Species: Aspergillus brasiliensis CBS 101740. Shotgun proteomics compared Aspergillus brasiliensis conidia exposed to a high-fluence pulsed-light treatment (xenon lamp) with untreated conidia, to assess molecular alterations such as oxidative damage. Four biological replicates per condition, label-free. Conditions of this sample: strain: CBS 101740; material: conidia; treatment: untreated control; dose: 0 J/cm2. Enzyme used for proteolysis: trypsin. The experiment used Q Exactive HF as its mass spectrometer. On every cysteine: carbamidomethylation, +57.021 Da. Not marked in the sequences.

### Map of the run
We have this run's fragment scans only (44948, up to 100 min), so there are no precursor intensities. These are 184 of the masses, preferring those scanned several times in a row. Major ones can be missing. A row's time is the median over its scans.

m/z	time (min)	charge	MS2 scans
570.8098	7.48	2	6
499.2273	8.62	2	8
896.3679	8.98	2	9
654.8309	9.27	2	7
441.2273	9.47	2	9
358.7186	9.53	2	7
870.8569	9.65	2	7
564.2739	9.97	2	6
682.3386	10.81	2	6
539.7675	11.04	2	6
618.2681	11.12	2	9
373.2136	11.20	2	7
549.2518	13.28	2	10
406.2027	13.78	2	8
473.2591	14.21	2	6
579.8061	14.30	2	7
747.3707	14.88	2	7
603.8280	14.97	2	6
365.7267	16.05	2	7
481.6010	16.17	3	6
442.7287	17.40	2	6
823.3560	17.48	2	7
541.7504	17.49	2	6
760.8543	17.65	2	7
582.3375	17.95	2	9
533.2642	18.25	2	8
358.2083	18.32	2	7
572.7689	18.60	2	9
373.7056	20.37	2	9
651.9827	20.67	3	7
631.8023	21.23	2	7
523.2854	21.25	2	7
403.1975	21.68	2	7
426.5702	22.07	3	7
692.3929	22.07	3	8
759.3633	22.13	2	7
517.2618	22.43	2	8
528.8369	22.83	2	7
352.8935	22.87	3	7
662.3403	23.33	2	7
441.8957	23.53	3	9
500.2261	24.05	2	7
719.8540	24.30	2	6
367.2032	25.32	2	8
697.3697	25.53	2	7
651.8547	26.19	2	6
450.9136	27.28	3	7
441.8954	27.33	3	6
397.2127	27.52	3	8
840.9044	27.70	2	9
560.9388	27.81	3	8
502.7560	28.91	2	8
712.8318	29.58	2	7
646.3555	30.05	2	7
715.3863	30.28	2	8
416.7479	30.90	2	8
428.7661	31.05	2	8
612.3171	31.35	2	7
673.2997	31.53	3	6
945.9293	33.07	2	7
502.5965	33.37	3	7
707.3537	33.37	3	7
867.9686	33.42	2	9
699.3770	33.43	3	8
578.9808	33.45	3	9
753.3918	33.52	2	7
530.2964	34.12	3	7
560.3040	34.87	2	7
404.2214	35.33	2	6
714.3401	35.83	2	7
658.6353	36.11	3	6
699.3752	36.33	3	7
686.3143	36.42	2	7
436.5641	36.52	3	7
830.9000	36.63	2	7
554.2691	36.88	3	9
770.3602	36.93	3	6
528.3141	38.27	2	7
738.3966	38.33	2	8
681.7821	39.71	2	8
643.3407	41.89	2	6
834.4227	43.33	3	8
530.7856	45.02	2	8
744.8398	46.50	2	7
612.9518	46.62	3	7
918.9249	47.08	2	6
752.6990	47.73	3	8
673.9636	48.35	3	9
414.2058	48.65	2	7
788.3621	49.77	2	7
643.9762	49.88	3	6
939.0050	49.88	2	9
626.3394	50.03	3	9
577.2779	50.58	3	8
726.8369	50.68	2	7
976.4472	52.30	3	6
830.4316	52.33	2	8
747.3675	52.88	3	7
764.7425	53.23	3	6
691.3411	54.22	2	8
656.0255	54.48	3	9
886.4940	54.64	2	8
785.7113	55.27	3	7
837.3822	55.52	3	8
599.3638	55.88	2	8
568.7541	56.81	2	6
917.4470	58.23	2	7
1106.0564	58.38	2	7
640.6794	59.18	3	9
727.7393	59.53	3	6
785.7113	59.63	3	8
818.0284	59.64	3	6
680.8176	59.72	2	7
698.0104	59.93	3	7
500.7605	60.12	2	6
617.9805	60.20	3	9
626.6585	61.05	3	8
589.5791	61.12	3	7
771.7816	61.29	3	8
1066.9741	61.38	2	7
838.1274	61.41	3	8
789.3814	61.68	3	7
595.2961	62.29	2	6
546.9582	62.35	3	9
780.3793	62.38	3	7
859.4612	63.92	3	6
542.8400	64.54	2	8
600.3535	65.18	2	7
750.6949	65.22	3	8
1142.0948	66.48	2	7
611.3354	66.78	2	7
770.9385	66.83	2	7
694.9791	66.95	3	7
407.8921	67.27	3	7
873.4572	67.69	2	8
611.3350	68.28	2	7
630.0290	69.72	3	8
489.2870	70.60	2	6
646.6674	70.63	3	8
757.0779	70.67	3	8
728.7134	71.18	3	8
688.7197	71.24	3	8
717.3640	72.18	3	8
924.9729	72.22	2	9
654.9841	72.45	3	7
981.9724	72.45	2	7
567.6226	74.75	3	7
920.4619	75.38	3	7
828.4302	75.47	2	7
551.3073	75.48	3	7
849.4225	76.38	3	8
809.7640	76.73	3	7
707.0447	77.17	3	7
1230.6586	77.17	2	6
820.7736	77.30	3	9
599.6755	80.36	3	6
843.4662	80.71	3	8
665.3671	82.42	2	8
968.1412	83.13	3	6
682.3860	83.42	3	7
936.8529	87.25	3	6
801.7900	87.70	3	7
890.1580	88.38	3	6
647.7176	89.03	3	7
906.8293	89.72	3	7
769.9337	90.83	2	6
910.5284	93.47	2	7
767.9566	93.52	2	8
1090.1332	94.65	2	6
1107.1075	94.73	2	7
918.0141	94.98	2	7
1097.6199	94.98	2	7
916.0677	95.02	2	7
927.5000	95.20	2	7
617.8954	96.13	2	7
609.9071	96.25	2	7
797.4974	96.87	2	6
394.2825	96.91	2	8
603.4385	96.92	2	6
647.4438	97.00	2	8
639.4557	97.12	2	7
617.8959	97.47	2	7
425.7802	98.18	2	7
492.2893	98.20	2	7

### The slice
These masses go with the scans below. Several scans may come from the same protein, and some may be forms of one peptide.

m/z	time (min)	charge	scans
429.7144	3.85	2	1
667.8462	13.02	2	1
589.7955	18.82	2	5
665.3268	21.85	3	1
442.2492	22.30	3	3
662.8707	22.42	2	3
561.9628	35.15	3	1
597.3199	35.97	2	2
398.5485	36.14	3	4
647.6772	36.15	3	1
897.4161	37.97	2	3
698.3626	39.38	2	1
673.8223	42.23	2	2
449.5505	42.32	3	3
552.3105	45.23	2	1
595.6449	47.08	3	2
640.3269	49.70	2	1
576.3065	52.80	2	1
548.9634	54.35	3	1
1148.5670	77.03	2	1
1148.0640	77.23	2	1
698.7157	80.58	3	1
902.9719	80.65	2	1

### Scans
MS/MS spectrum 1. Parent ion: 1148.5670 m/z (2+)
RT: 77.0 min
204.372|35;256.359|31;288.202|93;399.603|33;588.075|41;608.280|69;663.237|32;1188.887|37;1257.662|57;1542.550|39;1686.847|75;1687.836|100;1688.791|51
What each peak is: 288.202 -> y2, 1257.662 -> y10, 1686.847 -> y14, 608.280 -> b5
Peptide: HVDQQPGQFPEDWLITDIR at M+2 (0.60); else something unlisted (0.40)

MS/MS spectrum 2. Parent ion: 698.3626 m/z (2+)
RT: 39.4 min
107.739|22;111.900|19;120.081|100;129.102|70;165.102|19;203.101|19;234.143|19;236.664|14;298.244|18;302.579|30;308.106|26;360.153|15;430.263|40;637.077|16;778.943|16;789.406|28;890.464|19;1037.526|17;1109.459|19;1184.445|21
What each peak is: 234.143 -> y2, 430.263 -> y4, 789.406 -> y7, 890.464 -> y8, 1037.526 -> y9, 129.102 -> y1-H2O, 203.101 -> a2, 360.153 -> int PFD, 120.081 -> immonium F
Peptide: TEKFTPFDPVSK (0.90)

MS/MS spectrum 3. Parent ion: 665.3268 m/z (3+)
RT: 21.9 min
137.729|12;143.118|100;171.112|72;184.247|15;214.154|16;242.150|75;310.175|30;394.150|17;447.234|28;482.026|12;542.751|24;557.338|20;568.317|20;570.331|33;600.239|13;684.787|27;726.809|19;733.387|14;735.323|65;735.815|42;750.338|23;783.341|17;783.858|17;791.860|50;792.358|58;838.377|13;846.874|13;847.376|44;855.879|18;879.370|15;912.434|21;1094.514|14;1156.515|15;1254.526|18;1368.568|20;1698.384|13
What each peak is: 310.175 -> y2, 447.234 -> y3, 750.338 -> y6, 879.370 -> y7, 1094.514 -> y9, 1254.526 -> y10, 1368.568 -> y11, 684.787 -> y11(2+), 735.323 -> y12(2+), 791.860 -> y13(2+), 855.879 -> y14(2+), 912.434 -> y15(2+), 171.112 -> b2, 726.809 -> y12-NH3(2+), 783.341 -> y13-NH3(2+), 846.874 -> y14-H2O(2+), 847.376 -> y14-NH3(2+), 143.118 -> a2, 214.154 -> int LQ-CO, 242.150 -> int LQ, 792.358 -> y13(2+)+i
Peptide: AVLQLTNCSKETSDHYK (0.99)

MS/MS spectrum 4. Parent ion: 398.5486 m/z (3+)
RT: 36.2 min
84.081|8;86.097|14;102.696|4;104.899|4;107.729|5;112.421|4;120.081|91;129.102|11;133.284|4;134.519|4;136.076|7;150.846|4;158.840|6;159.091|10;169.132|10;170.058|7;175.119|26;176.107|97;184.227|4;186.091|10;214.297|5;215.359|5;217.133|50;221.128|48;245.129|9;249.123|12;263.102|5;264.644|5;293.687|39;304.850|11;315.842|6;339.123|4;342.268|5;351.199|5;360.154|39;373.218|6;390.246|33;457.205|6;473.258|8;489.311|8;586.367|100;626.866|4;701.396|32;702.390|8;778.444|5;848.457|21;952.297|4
What each peak is: 175.119 -> y1, 390.246 -> y3, 489.311 -> y4, 586.367 -> y5, 293.687 -> y5(2+), 701.396 -> y6, 351.199 -> y6(2+), 848.457 -> y7, 473.258 -> y8(2+), 315.842 -> y8(3+), 249.123 -> b2, 373.218 -> y3-NH3, 221.128 -> a2, 217.133 -> int PF-CO, 245.129 -> int PF, 263.102 -> int FD, 360.154 -> int PFD, 457.205 -> int PFDP, 84.081 -> immonium K-NH3, 120.081 -> immonium F
Peptide: FTPFDPVSKR (0.99)

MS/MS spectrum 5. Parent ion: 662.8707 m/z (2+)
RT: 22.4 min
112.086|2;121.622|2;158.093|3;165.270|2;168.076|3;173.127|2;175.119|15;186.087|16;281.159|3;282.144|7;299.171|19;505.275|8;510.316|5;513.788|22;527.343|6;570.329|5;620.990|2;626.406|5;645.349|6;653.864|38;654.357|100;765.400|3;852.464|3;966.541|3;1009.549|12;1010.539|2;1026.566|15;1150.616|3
What each peak is: 175.119 -> y1, 527.343 -> y4, 626.406 -> y5, 1026.566 -> y9, 513.788 -> y9(2+), 570.329 -> y10(2+), 186.087 -> b2, 299.171 -> b3, 1150.616 -> b11, 510.316 -> y4-NH3, 1009.549 -> y9-NH3, 505.275 -> y9-NH3(2+), 168.076 -> b2-H2O, 281.159 -> b3-H2O, 282.144 -> b3-NH3, 158.093 -> a2, 653.864 -> parent-H2O(2+), 654.357 -> parent-NH3(2+), 112.086 -> immonium R-NH3
Peptide: QGLPSSEVPVRR (0.90)

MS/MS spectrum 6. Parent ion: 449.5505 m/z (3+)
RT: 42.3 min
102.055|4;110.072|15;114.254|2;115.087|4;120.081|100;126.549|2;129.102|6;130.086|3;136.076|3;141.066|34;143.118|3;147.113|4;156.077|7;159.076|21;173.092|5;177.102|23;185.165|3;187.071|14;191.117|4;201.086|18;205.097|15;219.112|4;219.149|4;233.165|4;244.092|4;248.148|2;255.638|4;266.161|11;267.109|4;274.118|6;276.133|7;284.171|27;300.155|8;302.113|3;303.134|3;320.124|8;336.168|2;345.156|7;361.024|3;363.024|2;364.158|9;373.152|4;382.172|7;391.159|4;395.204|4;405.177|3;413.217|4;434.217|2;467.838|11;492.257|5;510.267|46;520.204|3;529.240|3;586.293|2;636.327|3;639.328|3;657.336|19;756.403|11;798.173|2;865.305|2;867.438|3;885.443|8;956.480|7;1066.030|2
What each peak is: 147.113 -> y1, 284.171 -> y2, 413.217 -> y3, 510.267 -> y4, 255.638 -> y4(2+), 657.336 -> y5, 756.403 -> y6, 885.443 -> y7, 956.480 -> y8, 187.071 -> b2, 244.092 -> b3, 391.159 -> b4, 129.102 -> y1-H2O, 130.086 -> y1-NH3, 266.161 -> y2-H2O, 395.204 -> y3-H2O, 492.257 -> y4-H2O, 639.328 -> y5-H2O, 867.438 -> y7-H2O, 434.217 -> y7-H2O(2+), 373.152 -> b4-H2O, 159.076 -> a2, 173.092 -> int AE-CO, 177.102 -> int GF-CO, 191.117 -> int FA-CO, 201.086 -> int AE, 205.097 -> int GF, 219.112 -> int FA, 267.109 -> int EH, 276.133 -> int GFA, 300.155 -> int AEV, 320.124 -> int DGF, 405.177 -> int GFAE, 102.055 -> immonium E, 110.072 -> immonium H, 120.081 -> immonium F
Peptide: ADGFAEVFPEHK (0.99)

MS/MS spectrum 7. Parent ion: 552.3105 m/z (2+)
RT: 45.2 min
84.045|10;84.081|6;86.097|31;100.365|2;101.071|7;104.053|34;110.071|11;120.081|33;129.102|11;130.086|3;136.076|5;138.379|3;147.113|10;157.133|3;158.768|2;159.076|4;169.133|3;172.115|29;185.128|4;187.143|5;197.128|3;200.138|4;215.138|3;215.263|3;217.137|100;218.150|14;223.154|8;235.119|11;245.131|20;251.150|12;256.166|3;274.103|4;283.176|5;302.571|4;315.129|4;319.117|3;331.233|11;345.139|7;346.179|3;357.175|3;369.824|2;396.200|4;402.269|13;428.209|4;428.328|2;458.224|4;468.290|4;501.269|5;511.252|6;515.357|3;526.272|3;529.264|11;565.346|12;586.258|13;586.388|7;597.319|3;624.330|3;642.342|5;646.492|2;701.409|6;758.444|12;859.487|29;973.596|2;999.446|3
What each peak is: 147.113 -> y1, 218.150 -> y2, 331.233 -> y3, 402.269 -> y4, 515.357 -> y5, 586.388 -> y6, 758.444 -> y8, 859.487 -> y9, 245.131 -> b2, 346.179 -> b3, 129.102 -> y1-H2O, 130.086 -> y1-NH3, 200.138 -> y2-H2O, 217.137 -> a2, 157.133 -> int AI-CO, 159.076 -> int TG, 185.128 -> int AI, 187.143 -> int LT-CO, 197.128 -> int LT-H2O, 215.138 -> int LT, 256.166 -> int AIA, 274.103 -> int TGD, 345.139 -> int TGDA, 357.175 -> int GDAI, 84.081 -> immonium K-NH3, 86.097 -> immonium L/I, 104.053 -> immonium M
Peptide: MLTGDAIAIAK (0.50); else MLTGDALAIAK (0.50)
Leucine and isoleucine cannot be told apart here.

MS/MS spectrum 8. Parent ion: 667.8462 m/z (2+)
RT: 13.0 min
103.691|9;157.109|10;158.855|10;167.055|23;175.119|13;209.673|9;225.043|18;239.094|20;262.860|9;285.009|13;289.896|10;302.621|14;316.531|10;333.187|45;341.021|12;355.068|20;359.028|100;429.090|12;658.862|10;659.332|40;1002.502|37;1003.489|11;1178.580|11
What each peak is: 175.119 -> y1, 333.187 -> y3, 1178.580 -> y11, 1002.502 -> b9, 157.109 -> y1-H2O, 659.332 -> parent-NH3(2+)
Peptide: RIVTVASCDGTR (0.85); else something unlisted (0.15)

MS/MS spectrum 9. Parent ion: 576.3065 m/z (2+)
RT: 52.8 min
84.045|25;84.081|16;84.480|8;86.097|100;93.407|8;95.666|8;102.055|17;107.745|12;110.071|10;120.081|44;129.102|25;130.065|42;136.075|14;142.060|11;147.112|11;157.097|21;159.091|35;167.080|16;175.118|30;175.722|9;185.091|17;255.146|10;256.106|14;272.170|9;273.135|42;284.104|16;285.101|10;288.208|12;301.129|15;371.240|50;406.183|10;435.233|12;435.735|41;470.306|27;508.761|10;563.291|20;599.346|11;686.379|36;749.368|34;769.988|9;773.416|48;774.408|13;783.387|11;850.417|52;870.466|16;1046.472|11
What each peak is: 175.118 -> y1, 371.240 -> y3, 470.306 -> y4, 599.346 -> y5, 686.379 -> y6, 773.416 -> y7, 870.466 -> y8, 435.735 -> y8(2+), 84.045 -> a1, 86.097 -> immonium L/I, 102.055 -> immonium E
Peptide: (-17.03)-QGLPSSEVPVR (0.99)
Probable second peptide in the scan: NWTWQYPR/2 at m/z 575.78, with 272.170 -> y2, 301.129 -> b2, 435.233 -> y3, 563.291 -> y4, 749.368 -> y5, 850.417 -> y6

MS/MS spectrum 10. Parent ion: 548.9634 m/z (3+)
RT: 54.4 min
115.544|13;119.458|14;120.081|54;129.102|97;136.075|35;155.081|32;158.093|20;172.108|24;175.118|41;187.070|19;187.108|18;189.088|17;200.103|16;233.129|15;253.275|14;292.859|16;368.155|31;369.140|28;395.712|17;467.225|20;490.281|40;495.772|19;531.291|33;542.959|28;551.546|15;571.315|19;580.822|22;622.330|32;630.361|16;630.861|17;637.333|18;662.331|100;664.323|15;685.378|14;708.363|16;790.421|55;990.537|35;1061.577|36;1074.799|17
What each peak is: 175.118 -> y1, 490.281 -> y4, 662.331 -> y6, 790.421 -> y7, 395.712 -> y7(2+), 990.537 -> y9, 495.772 -> y9(2+), 1061.577 -> y10, 531.291 -> y10(2+), 580.822 -> y11(2+), 630.361 -> y12(2+), 200.103 -> b2, 158.093 -> y1-NH3, 368.155 -> b4-H2O, 369.140 -> b4-NH3, 467.225 -> b5-H2O, 637.333 -> b7-H2O, 172.108 -> a2, 542.959 -> parent-H2O(3+), 187.070 -> int AD, 630.861 -> y12(2+)+i
Peptide: QAADVVASLKGDIAMR (0.99)

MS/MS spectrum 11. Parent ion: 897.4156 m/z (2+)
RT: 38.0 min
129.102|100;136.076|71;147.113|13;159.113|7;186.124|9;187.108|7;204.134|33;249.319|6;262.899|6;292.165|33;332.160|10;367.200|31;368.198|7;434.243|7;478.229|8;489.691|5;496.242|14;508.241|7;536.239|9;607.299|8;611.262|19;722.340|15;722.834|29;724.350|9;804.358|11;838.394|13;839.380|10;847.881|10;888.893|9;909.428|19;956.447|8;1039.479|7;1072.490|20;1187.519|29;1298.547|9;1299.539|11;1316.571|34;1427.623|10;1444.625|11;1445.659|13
What each peak is: 147.113 -> y1, 204.134 -> y2, 367.200 -> y3, 496.242 -> y4, 611.262 -> y5, 724.350 -> y6, 838.394 -> y7, 909.428 -> y8, 1072.490 -> y9, 1187.519 -> y10, 1316.571 -> y11, 722.834 -> y12(2+), 804.358 -> y13(2+), 847.881 -> y14(2+), 187.108 -> b2, 607.299 -> b5, 722.340 -> b6, 956.447 -> b8, 1427.623 -> b12, 129.102 -> y1-H2O, 186.124 -> y2-H2O, 478.229 -> y4-H2O, 1298.547 -> y11-H2O, 1299.539 -> y11-NH3, 839.380 -> y14-NH3(2+), 332.160 -> b3-H2O, 159.113 -> a2, 888.893 -> parent-NH3(2+), 292.165 -> int YK, 508.241 -> int SYKE, 536.239 -> int YKED, 136.076 -> immonium Y
Peptide: VSYKEDYANLDEYGK (0.99)

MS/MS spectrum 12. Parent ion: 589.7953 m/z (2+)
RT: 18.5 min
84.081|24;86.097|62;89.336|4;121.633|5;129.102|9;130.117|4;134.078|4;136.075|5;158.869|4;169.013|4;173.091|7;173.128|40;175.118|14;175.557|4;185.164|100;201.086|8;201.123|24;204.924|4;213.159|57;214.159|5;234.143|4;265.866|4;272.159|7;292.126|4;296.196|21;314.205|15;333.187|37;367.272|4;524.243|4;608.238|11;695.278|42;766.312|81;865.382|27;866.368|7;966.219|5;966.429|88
What each peak is: 175.118 -> y1, 333.187 -> y3, 608.238 -> y5, 695.278 -> y6, 766.312 -> y7, 865.382 -> y8, 966.429 -> y9, 213.159 -> b2, 314.205 -> b3, 524.243 -> y10-H2O(2+), 296.196 -> b3-H2O, 185.164 -> a2, 173.128 -> int VT-CO, 201.123 -> int VT, 272.159 -> int TVA, 86.097 -> immonium L/I
Peptide: IVTVASCDGTR (0.99)

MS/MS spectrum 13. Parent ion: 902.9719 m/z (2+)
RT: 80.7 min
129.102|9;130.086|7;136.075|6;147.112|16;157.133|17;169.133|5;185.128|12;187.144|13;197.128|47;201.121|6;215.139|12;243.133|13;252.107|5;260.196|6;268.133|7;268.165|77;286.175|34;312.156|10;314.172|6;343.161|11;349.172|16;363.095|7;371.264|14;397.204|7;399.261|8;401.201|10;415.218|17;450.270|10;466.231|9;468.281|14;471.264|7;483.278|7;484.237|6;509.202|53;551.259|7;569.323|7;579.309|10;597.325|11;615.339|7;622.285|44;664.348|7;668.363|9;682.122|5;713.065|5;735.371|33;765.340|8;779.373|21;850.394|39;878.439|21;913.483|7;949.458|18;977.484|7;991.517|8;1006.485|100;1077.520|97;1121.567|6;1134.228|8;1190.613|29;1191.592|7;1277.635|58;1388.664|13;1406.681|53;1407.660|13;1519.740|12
What each peak is: 147.112 -> y1, 349.172 -> y3, 509.202 -> y4, 622.285 -> y5, 735.371 -> y6, 850.394 -> y7, 949.458 -> y8, 1006.485 -> y9, 1077.520 -> y10, 1190.613 -> y11, 1277.635 -> y12, 1406.681 -> y13, 215.139 -> b2, 286.175 -> b3, 399.261 -> b4, 615.339 -> b6, 129.102 -> y1-H2O, 130.086 -> y1-NH3, 466.231 -> y8-H2O(2+), 1388.664 -> y13-H2O, 197.128 -> b2-H2O, 268.165 -> b3-H2O, 597.325 -> b6-H2O, 187.144 -> a2, 371.264 -> a4, 157.133 -> int AI-CO, 185.128 -> int AI, 201.121 -> int SL, 243.133 -> int IE, 314.172 -> int AIE, 343.161 -> int AGVD, 363.095 -> int CSD, 401.201 -> int AIES, 415.218 -> int TAIE
Peptide: LTAIESLAGVDILCSDK (0.99)

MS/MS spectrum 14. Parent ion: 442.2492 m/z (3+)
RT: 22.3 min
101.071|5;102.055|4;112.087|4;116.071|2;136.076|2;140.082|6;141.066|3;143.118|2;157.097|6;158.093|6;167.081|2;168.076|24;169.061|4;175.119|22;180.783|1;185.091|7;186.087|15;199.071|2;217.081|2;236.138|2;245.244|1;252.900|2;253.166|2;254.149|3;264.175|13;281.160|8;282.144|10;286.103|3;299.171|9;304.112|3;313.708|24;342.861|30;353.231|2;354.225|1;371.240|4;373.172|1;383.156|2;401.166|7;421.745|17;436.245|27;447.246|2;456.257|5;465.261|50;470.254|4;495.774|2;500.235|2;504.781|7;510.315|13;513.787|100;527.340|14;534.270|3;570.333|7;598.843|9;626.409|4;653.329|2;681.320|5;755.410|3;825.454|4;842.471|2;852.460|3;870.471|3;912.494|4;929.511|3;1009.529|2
The same neutral mass as scan 5, at another charge and at about the same time. The peaks in common include scan 5's b2, b3, y1, y4, y5, y9(2+) and y10(2+).
What each peak is: 175.119 -> y1, 527.340 -> y4, 264.175 -> y4(2+), 626.409 -> y5, 313.708 -> y5(2+), 421.745 -> y7(2+), 929.511 -> y8, 465.261 -> y8(2+), 513.787 -> y9(2+), 342.861 -> y9(3+), 570.333 -> y10(2+), 598.843 -> y11(2+), 186.087 -> b2, 299.171 -> b3, 510.315 -> y4-NH3, 825.454 -> y7-NH3, 912.494 -> y8-NH3, 456.257 -> y8-H2O(2+), 504.781 -> y9-H2O(2+), 168.076 -> b2-H2O, 169.061 -> b2-NH3, 281.160 -> b3-H2O, 282.144 -> b3-NH3, 681.320 -> b7-H2O, 101.071 -> a1, 158.093 -> a2, 436.245 -> parent-H2O(3+), 157.097 -> int PS-CO, 167.081 -> int PS-H2O, 185.091 -> int PS, 199.071 -> int SE-H2O, 217.081 -> int SE, 286.103 -> int SSE-H2O, 304.112 -> int SSE, 353.231 -> int PVR, 401.166 -> int PSSE, 500.235 -> int PSSEV, 102.055 -> immonium E, 112.087 -> immonium R-NH3
Peptide: QGLPSSEVPVRR (0.99)

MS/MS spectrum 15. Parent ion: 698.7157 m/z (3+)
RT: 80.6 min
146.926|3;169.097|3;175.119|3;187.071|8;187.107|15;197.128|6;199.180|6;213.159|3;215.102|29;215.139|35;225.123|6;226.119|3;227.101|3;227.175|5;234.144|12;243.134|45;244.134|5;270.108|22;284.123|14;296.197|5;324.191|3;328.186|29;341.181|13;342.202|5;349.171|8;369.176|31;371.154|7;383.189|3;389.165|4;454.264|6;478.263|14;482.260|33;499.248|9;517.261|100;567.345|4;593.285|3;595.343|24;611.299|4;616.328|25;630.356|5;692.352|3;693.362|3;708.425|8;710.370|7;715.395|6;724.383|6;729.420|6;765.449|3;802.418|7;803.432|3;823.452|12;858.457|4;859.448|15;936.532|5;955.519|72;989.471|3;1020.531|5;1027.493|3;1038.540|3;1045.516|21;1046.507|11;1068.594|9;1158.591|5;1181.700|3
What each peak is: 234.144 -> y2, 349.171 -> y3, 517.261 -> y5, 616.328 -> y6, 715.395 -> y7, 859.448 -> y9, 1045.516 -> y11, 1158.591 -> y12, 243.134 -> b2, 342.202 -> b3, 611.299 -> b6, 710.370 -> b7, 823.452 -> b8, 936.532 -> b9, 499.248 -> y5-H2O, 1027.493 -> y11-H2O, 225.123 -> b2-H2O, 324.191 -> b3-H2O, 478.263 -> b5-H2O, 593.285 -> b6-H2O, 692.352 -> b7-H2O, 215.139 -> a2, 169.097 -> int PA, 187.071 -> int GE, 187.107 -> int SV, 197.128 -> int VP, 199.180 -> int II-CO, 213.159 -> int LV, 215.102 -> int DV, 227.175 -> int II, 270.108 -> int PGD, 284.123 -> int PAD, 296.197 -> int VVP, 328.186 -> int DVI, 369.176 -> int VPGD, 371.154 -> int PADS, 383.189 -> int VPAD, 482.260 -> int PGDVI, 595.343 -> int PGDVII
Peptide: ELVPGDVIIIGEGSVVPADSK (0.99)

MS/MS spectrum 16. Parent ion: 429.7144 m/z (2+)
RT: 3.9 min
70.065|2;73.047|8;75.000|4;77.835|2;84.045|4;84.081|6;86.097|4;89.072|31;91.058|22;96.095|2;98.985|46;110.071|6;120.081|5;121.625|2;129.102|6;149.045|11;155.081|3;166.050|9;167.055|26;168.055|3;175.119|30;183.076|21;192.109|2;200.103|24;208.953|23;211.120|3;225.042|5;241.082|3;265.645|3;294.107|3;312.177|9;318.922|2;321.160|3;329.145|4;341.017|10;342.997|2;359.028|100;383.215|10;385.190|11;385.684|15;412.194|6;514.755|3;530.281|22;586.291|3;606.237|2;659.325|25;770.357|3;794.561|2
What each peak is: 175.119 -> y1, 312.177 -> y2, 383.215 -> y3, 530.281 -> y4, 265.645 -> y4(2+), 659.325 -> y5, 200.103 -> b2, 329.145 -> b3, 321.160 -> y5-H2O(2+), 770.357 -> y6-NH3, 385.190 -> y6-H2O(2+), 385.684 -> y6-NH3(2+), 183.076 -> b2-NH3, 84.045 -> immonium E-H2O, 110.071 -> immonium H, 120.081 -> immonium F
Peptide: AQEFAHR (0.99)

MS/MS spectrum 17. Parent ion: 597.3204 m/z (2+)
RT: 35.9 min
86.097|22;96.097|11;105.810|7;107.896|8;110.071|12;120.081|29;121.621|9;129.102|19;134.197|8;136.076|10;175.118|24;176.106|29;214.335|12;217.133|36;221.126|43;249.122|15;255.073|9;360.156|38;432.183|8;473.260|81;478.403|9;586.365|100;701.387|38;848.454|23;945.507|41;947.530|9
Same neutral mass as scan 4, at another charge and at about the same time. Shared peaks include that scan's b2, y1, y5, y6, y7 and y8(2+).
What each peak is: 175.118 -> y1, 586.365 -> y5, 701.387 -> y6, 848.454 -> y7, 945.507 -> y8, 473.260 -> y8(2+), 249.122 -> b2, 221.126 -> a2, 360.156 -> int PFD, 120.081 -> immonium F
Peptide: FTPFDPVSKR (0.99)

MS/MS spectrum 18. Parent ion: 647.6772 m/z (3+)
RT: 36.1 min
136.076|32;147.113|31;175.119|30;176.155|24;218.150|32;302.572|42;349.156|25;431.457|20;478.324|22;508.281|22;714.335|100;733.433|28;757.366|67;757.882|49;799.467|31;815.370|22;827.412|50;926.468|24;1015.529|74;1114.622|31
What each peak is: 147.113 -> y1, 218.150 -> y2, 799.467 -> y7, 1015.529 -> y9, 508.281 -> y9(2+), 1114.622 -> y10, 714.335 -> b6, 827.412 -> b7, 926.468 -> b8, 757.366 -> b13(2+), 349.156 -> b6-NH3(2+)
Peptide: RAGWNELVSEKENPIAK (0.90)

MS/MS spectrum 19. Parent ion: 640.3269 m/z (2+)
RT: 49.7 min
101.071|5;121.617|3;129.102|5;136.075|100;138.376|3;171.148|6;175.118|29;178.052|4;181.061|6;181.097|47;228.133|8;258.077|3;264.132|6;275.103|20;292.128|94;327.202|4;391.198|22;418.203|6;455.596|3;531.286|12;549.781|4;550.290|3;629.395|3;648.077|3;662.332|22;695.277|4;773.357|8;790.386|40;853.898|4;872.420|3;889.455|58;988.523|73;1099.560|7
What each peak is: 175.118 -> y1, 418.203 -> y3, 531.286 -> y4, 662.332 -> y5, 790.386 -> y6, 889.455 -> y7, 988.523 -> y8, 292.128 -> b2, 391.198 -> b3, 773.357 -> y6-NH3, 872.420 -> y7-NH3, 1099.560 -> y9-NH3, 275.103 -> b2-NH3, 264.132 -> a2, 228.133 -> int QV, 327.202 -> int QVV, 101.071 -> immonium Q, 136.075 -> immonium Y
Peptide: YQVVQMLQDR (0.99)

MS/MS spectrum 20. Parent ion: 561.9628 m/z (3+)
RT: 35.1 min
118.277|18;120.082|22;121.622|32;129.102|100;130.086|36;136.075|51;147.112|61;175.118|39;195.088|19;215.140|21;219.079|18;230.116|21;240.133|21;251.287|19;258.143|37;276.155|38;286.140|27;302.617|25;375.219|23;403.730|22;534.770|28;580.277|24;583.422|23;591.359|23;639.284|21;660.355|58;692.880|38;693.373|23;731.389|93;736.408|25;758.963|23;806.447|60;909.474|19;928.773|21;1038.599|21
What each peak is: 147.112 -> y1, 276.155 -> y2, 375.219 -> y3, 660.355 -> y6, 731.389 -> y7, 591.359 -> b6, 806.447 -> b9, 403.730 -> b9(2+), 129.102 -> y1-H2O, 130.086 -> y1-NH3, 258.143 -> y2-H2O, 286.140 -> int GDL
Peptide: LIHGGLSGAM(+15.99)AGDLVEK (0.90)

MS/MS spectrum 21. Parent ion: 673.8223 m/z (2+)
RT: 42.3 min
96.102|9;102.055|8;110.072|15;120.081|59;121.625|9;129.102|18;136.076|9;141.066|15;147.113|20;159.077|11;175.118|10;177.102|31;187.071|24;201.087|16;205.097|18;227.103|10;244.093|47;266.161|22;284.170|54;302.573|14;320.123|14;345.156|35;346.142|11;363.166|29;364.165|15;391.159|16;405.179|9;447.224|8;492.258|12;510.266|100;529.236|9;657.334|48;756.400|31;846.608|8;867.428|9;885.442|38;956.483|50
Same neutral mass as scan 6, at another charge and at about the same time. The peaks in common include that scan's b4, y1, y2, y4, y5, y6, y7 and y8.
What each peak is: 147.113 -> y1, 284.170 -> y2, 510.266 -> y4, 657.334 -> y5, 756.400 -> y6, 885.442 -> y7, 956.483 -> y8, 187.071 -> b2, 244.093 -> b3, 391.159 -> b4, 129.102 -> y1-H2O, 266.161 -> y2-H2O, 492.258 -> y4-H2O, 867.428 -> y7-H2O, 159.077 -> a2, 363.166 -> a4, 177.102 -> int GF-CO, 201.087 -> int AE, 205.097 -> int GF, 227.103 -> int PE, 320.123 -> int DGF, 405.179 -> int GFAE, 447.224 -> int FAEV, 102.055 -> immonium E, 110.072 -> immonium H, 120.081 -> immonium F
Peptide: ADGFAEVFPEHK (0.99)

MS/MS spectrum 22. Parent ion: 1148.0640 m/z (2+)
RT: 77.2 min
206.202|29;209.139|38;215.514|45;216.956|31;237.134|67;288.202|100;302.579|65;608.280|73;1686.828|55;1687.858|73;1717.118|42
What each peak is: 288.202 -> y2, 1686.828 -> y14, 237.134 -> b2, 608.280 -> b5, 209.139 -> a2
Peptide: HVDQQPGQFPEDWLITDIR at M+1 (0.60); else something unlisted (0.40)

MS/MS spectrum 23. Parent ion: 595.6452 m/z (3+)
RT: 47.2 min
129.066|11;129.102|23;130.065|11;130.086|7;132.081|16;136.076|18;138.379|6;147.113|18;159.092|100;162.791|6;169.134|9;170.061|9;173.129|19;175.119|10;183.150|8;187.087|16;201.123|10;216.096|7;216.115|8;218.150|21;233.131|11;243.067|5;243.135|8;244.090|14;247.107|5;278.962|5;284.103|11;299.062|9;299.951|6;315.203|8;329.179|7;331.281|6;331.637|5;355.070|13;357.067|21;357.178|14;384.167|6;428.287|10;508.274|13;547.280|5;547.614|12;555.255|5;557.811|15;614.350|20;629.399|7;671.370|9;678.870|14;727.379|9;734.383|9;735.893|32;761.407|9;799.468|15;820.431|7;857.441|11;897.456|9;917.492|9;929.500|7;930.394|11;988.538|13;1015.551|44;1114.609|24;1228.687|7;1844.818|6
Compared with scan 18, this peptide measures about 156.10 Da lighter. Shared peaks include scan 18's y1, y2, y7, y9, y9(2+) and y10.
What each peak is: 147.113 -> y1, 218.150 -> y2, 428.287 -> y4, 671.370 -> y6, 799.468 -> y7, 1015.551 -> y9, 508.274 -> y9(2+), 1114.609 -> y10, 557.811 -> y10(2+), 614.350 -> y11(2+), 678.870 -> y12(2+), 735.893 -> y13(2+), 857.441 -> y15(2+), 129.066 -> b2, 129.102 -> y1-H2O, 130.086 -> y1-NH3, 201.123 -> y2-NH3, 727.379 -> y13-NH3(2+), 216.096 -> int NE-CO, 243.135 -> int EL, 244.090 -> int NE, 357.178 -> int NEL, 159.092 -> immonium W
Peptide: AGWNELVSEKENPIAK (0.99)

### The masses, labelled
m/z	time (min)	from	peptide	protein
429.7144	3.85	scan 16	AQEFAHR	Plasma membrane ATPase (A0A1L9UCL1)
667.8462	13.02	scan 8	RIVTVASCDGTR	Plasma membrane ATPase (A0A1L9UCL1)
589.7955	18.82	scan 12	IVTVASCDGTR	Plasma membrane ATPase (A0A1L9UCL1)
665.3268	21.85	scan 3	AVLQLTNCSKETSDHYK	Plasma membrane ATPase (A0A1L9UCL1)
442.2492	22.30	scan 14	QGLPSSEVPVRR	Plasma membrane ATPase (A0A1L9UCL1)
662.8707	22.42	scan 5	QGLPSSEVPVRR	Plasma membrane ATPase (A0A1L9UCL1)
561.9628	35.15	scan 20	LIHGGLSGAM(+15.99)AGDLVEK	Plasma membrane ATPase (A0A1L9UCL1)
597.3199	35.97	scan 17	FTPFDPVSKR	Plasma membrane ATPase (A0A1L9UCL1)
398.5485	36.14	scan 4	FTPFDPVSKR	Plasma membrane ATPase (A0A1L9UCL1)
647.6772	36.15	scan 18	RAGWNELVSEKENPIAK	Plasma membrane ATPase (A0A1L9UCL1)
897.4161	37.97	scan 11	VSYKEDYANLDEYGK	Plasma membrane ATPase (A0A1L9UCL1)
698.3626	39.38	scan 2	TEKFTPFDPVSK	Plasma membrane ATPase (A0A1L9UCL1)
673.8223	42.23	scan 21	ADGFAEVFPEHK	Plasma membrane ATPase (A0A1L9UCL1)
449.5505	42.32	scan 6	ADGFAEVFPEHK	Plasma membrane ATPase (A0A1L9UCL1)
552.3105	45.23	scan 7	MLTGDAIAIAK (I or L uncertain)	Plasma membrane ATPase (A0A1L9UCL1)
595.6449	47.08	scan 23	AGWNELVSEKENPIAK	Plasma membrane ATPase (A0A1L9UCL1)
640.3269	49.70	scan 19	YQVVQMLQDR	Plasma membrane ATPase (A0A1L9UCL1)
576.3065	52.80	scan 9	(-17.03)-QGLPSSEVPVR	Plasma membrane ATPase (A0A1L9UCL1)
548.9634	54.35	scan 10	QAADVVASLKGDIAMR	Plasma membrane ATPase (A0A1L9UCL1)
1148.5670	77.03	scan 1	HVDQQPGQFPEDWLITDIR at M+2 (uncertain)	Plasma membrane ATPase (A0A1L9UCL1), if the peptide is right
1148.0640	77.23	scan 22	HVDQQPGQFPEDWLITDIR at M+1 (uncertain)	Plasma membrane ATPase (A0A1L9UCL1), if the peptide is right
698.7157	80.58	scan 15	ELVPGDVIIIGEGSVVPADSK	Plasma membrane ATPase (A0A1L9UCL1)
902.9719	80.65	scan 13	LTAIESLAGVDILCSDK	Plasma membrane ATPase (A0A1L9UCL1)

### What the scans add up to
- Scans 2, 3, 4, 5, 6, 7, 8, 9, 10, 11, 12, 13, 14, 15, 16, 17, 18, 19, 20, 21 and 23: 18 peptides of Plasma membrane ATPase (ASPBRDRAFT_131155, A0A1L9UCL1). These scans cover residues 35-49, 108-119, 121-137, 186-201, 217-237, 441-457, 524-547, 557-573, 576-582, 630-640 and 658-696 of its 1016 residues. Scans 1 and 22 may belong here too.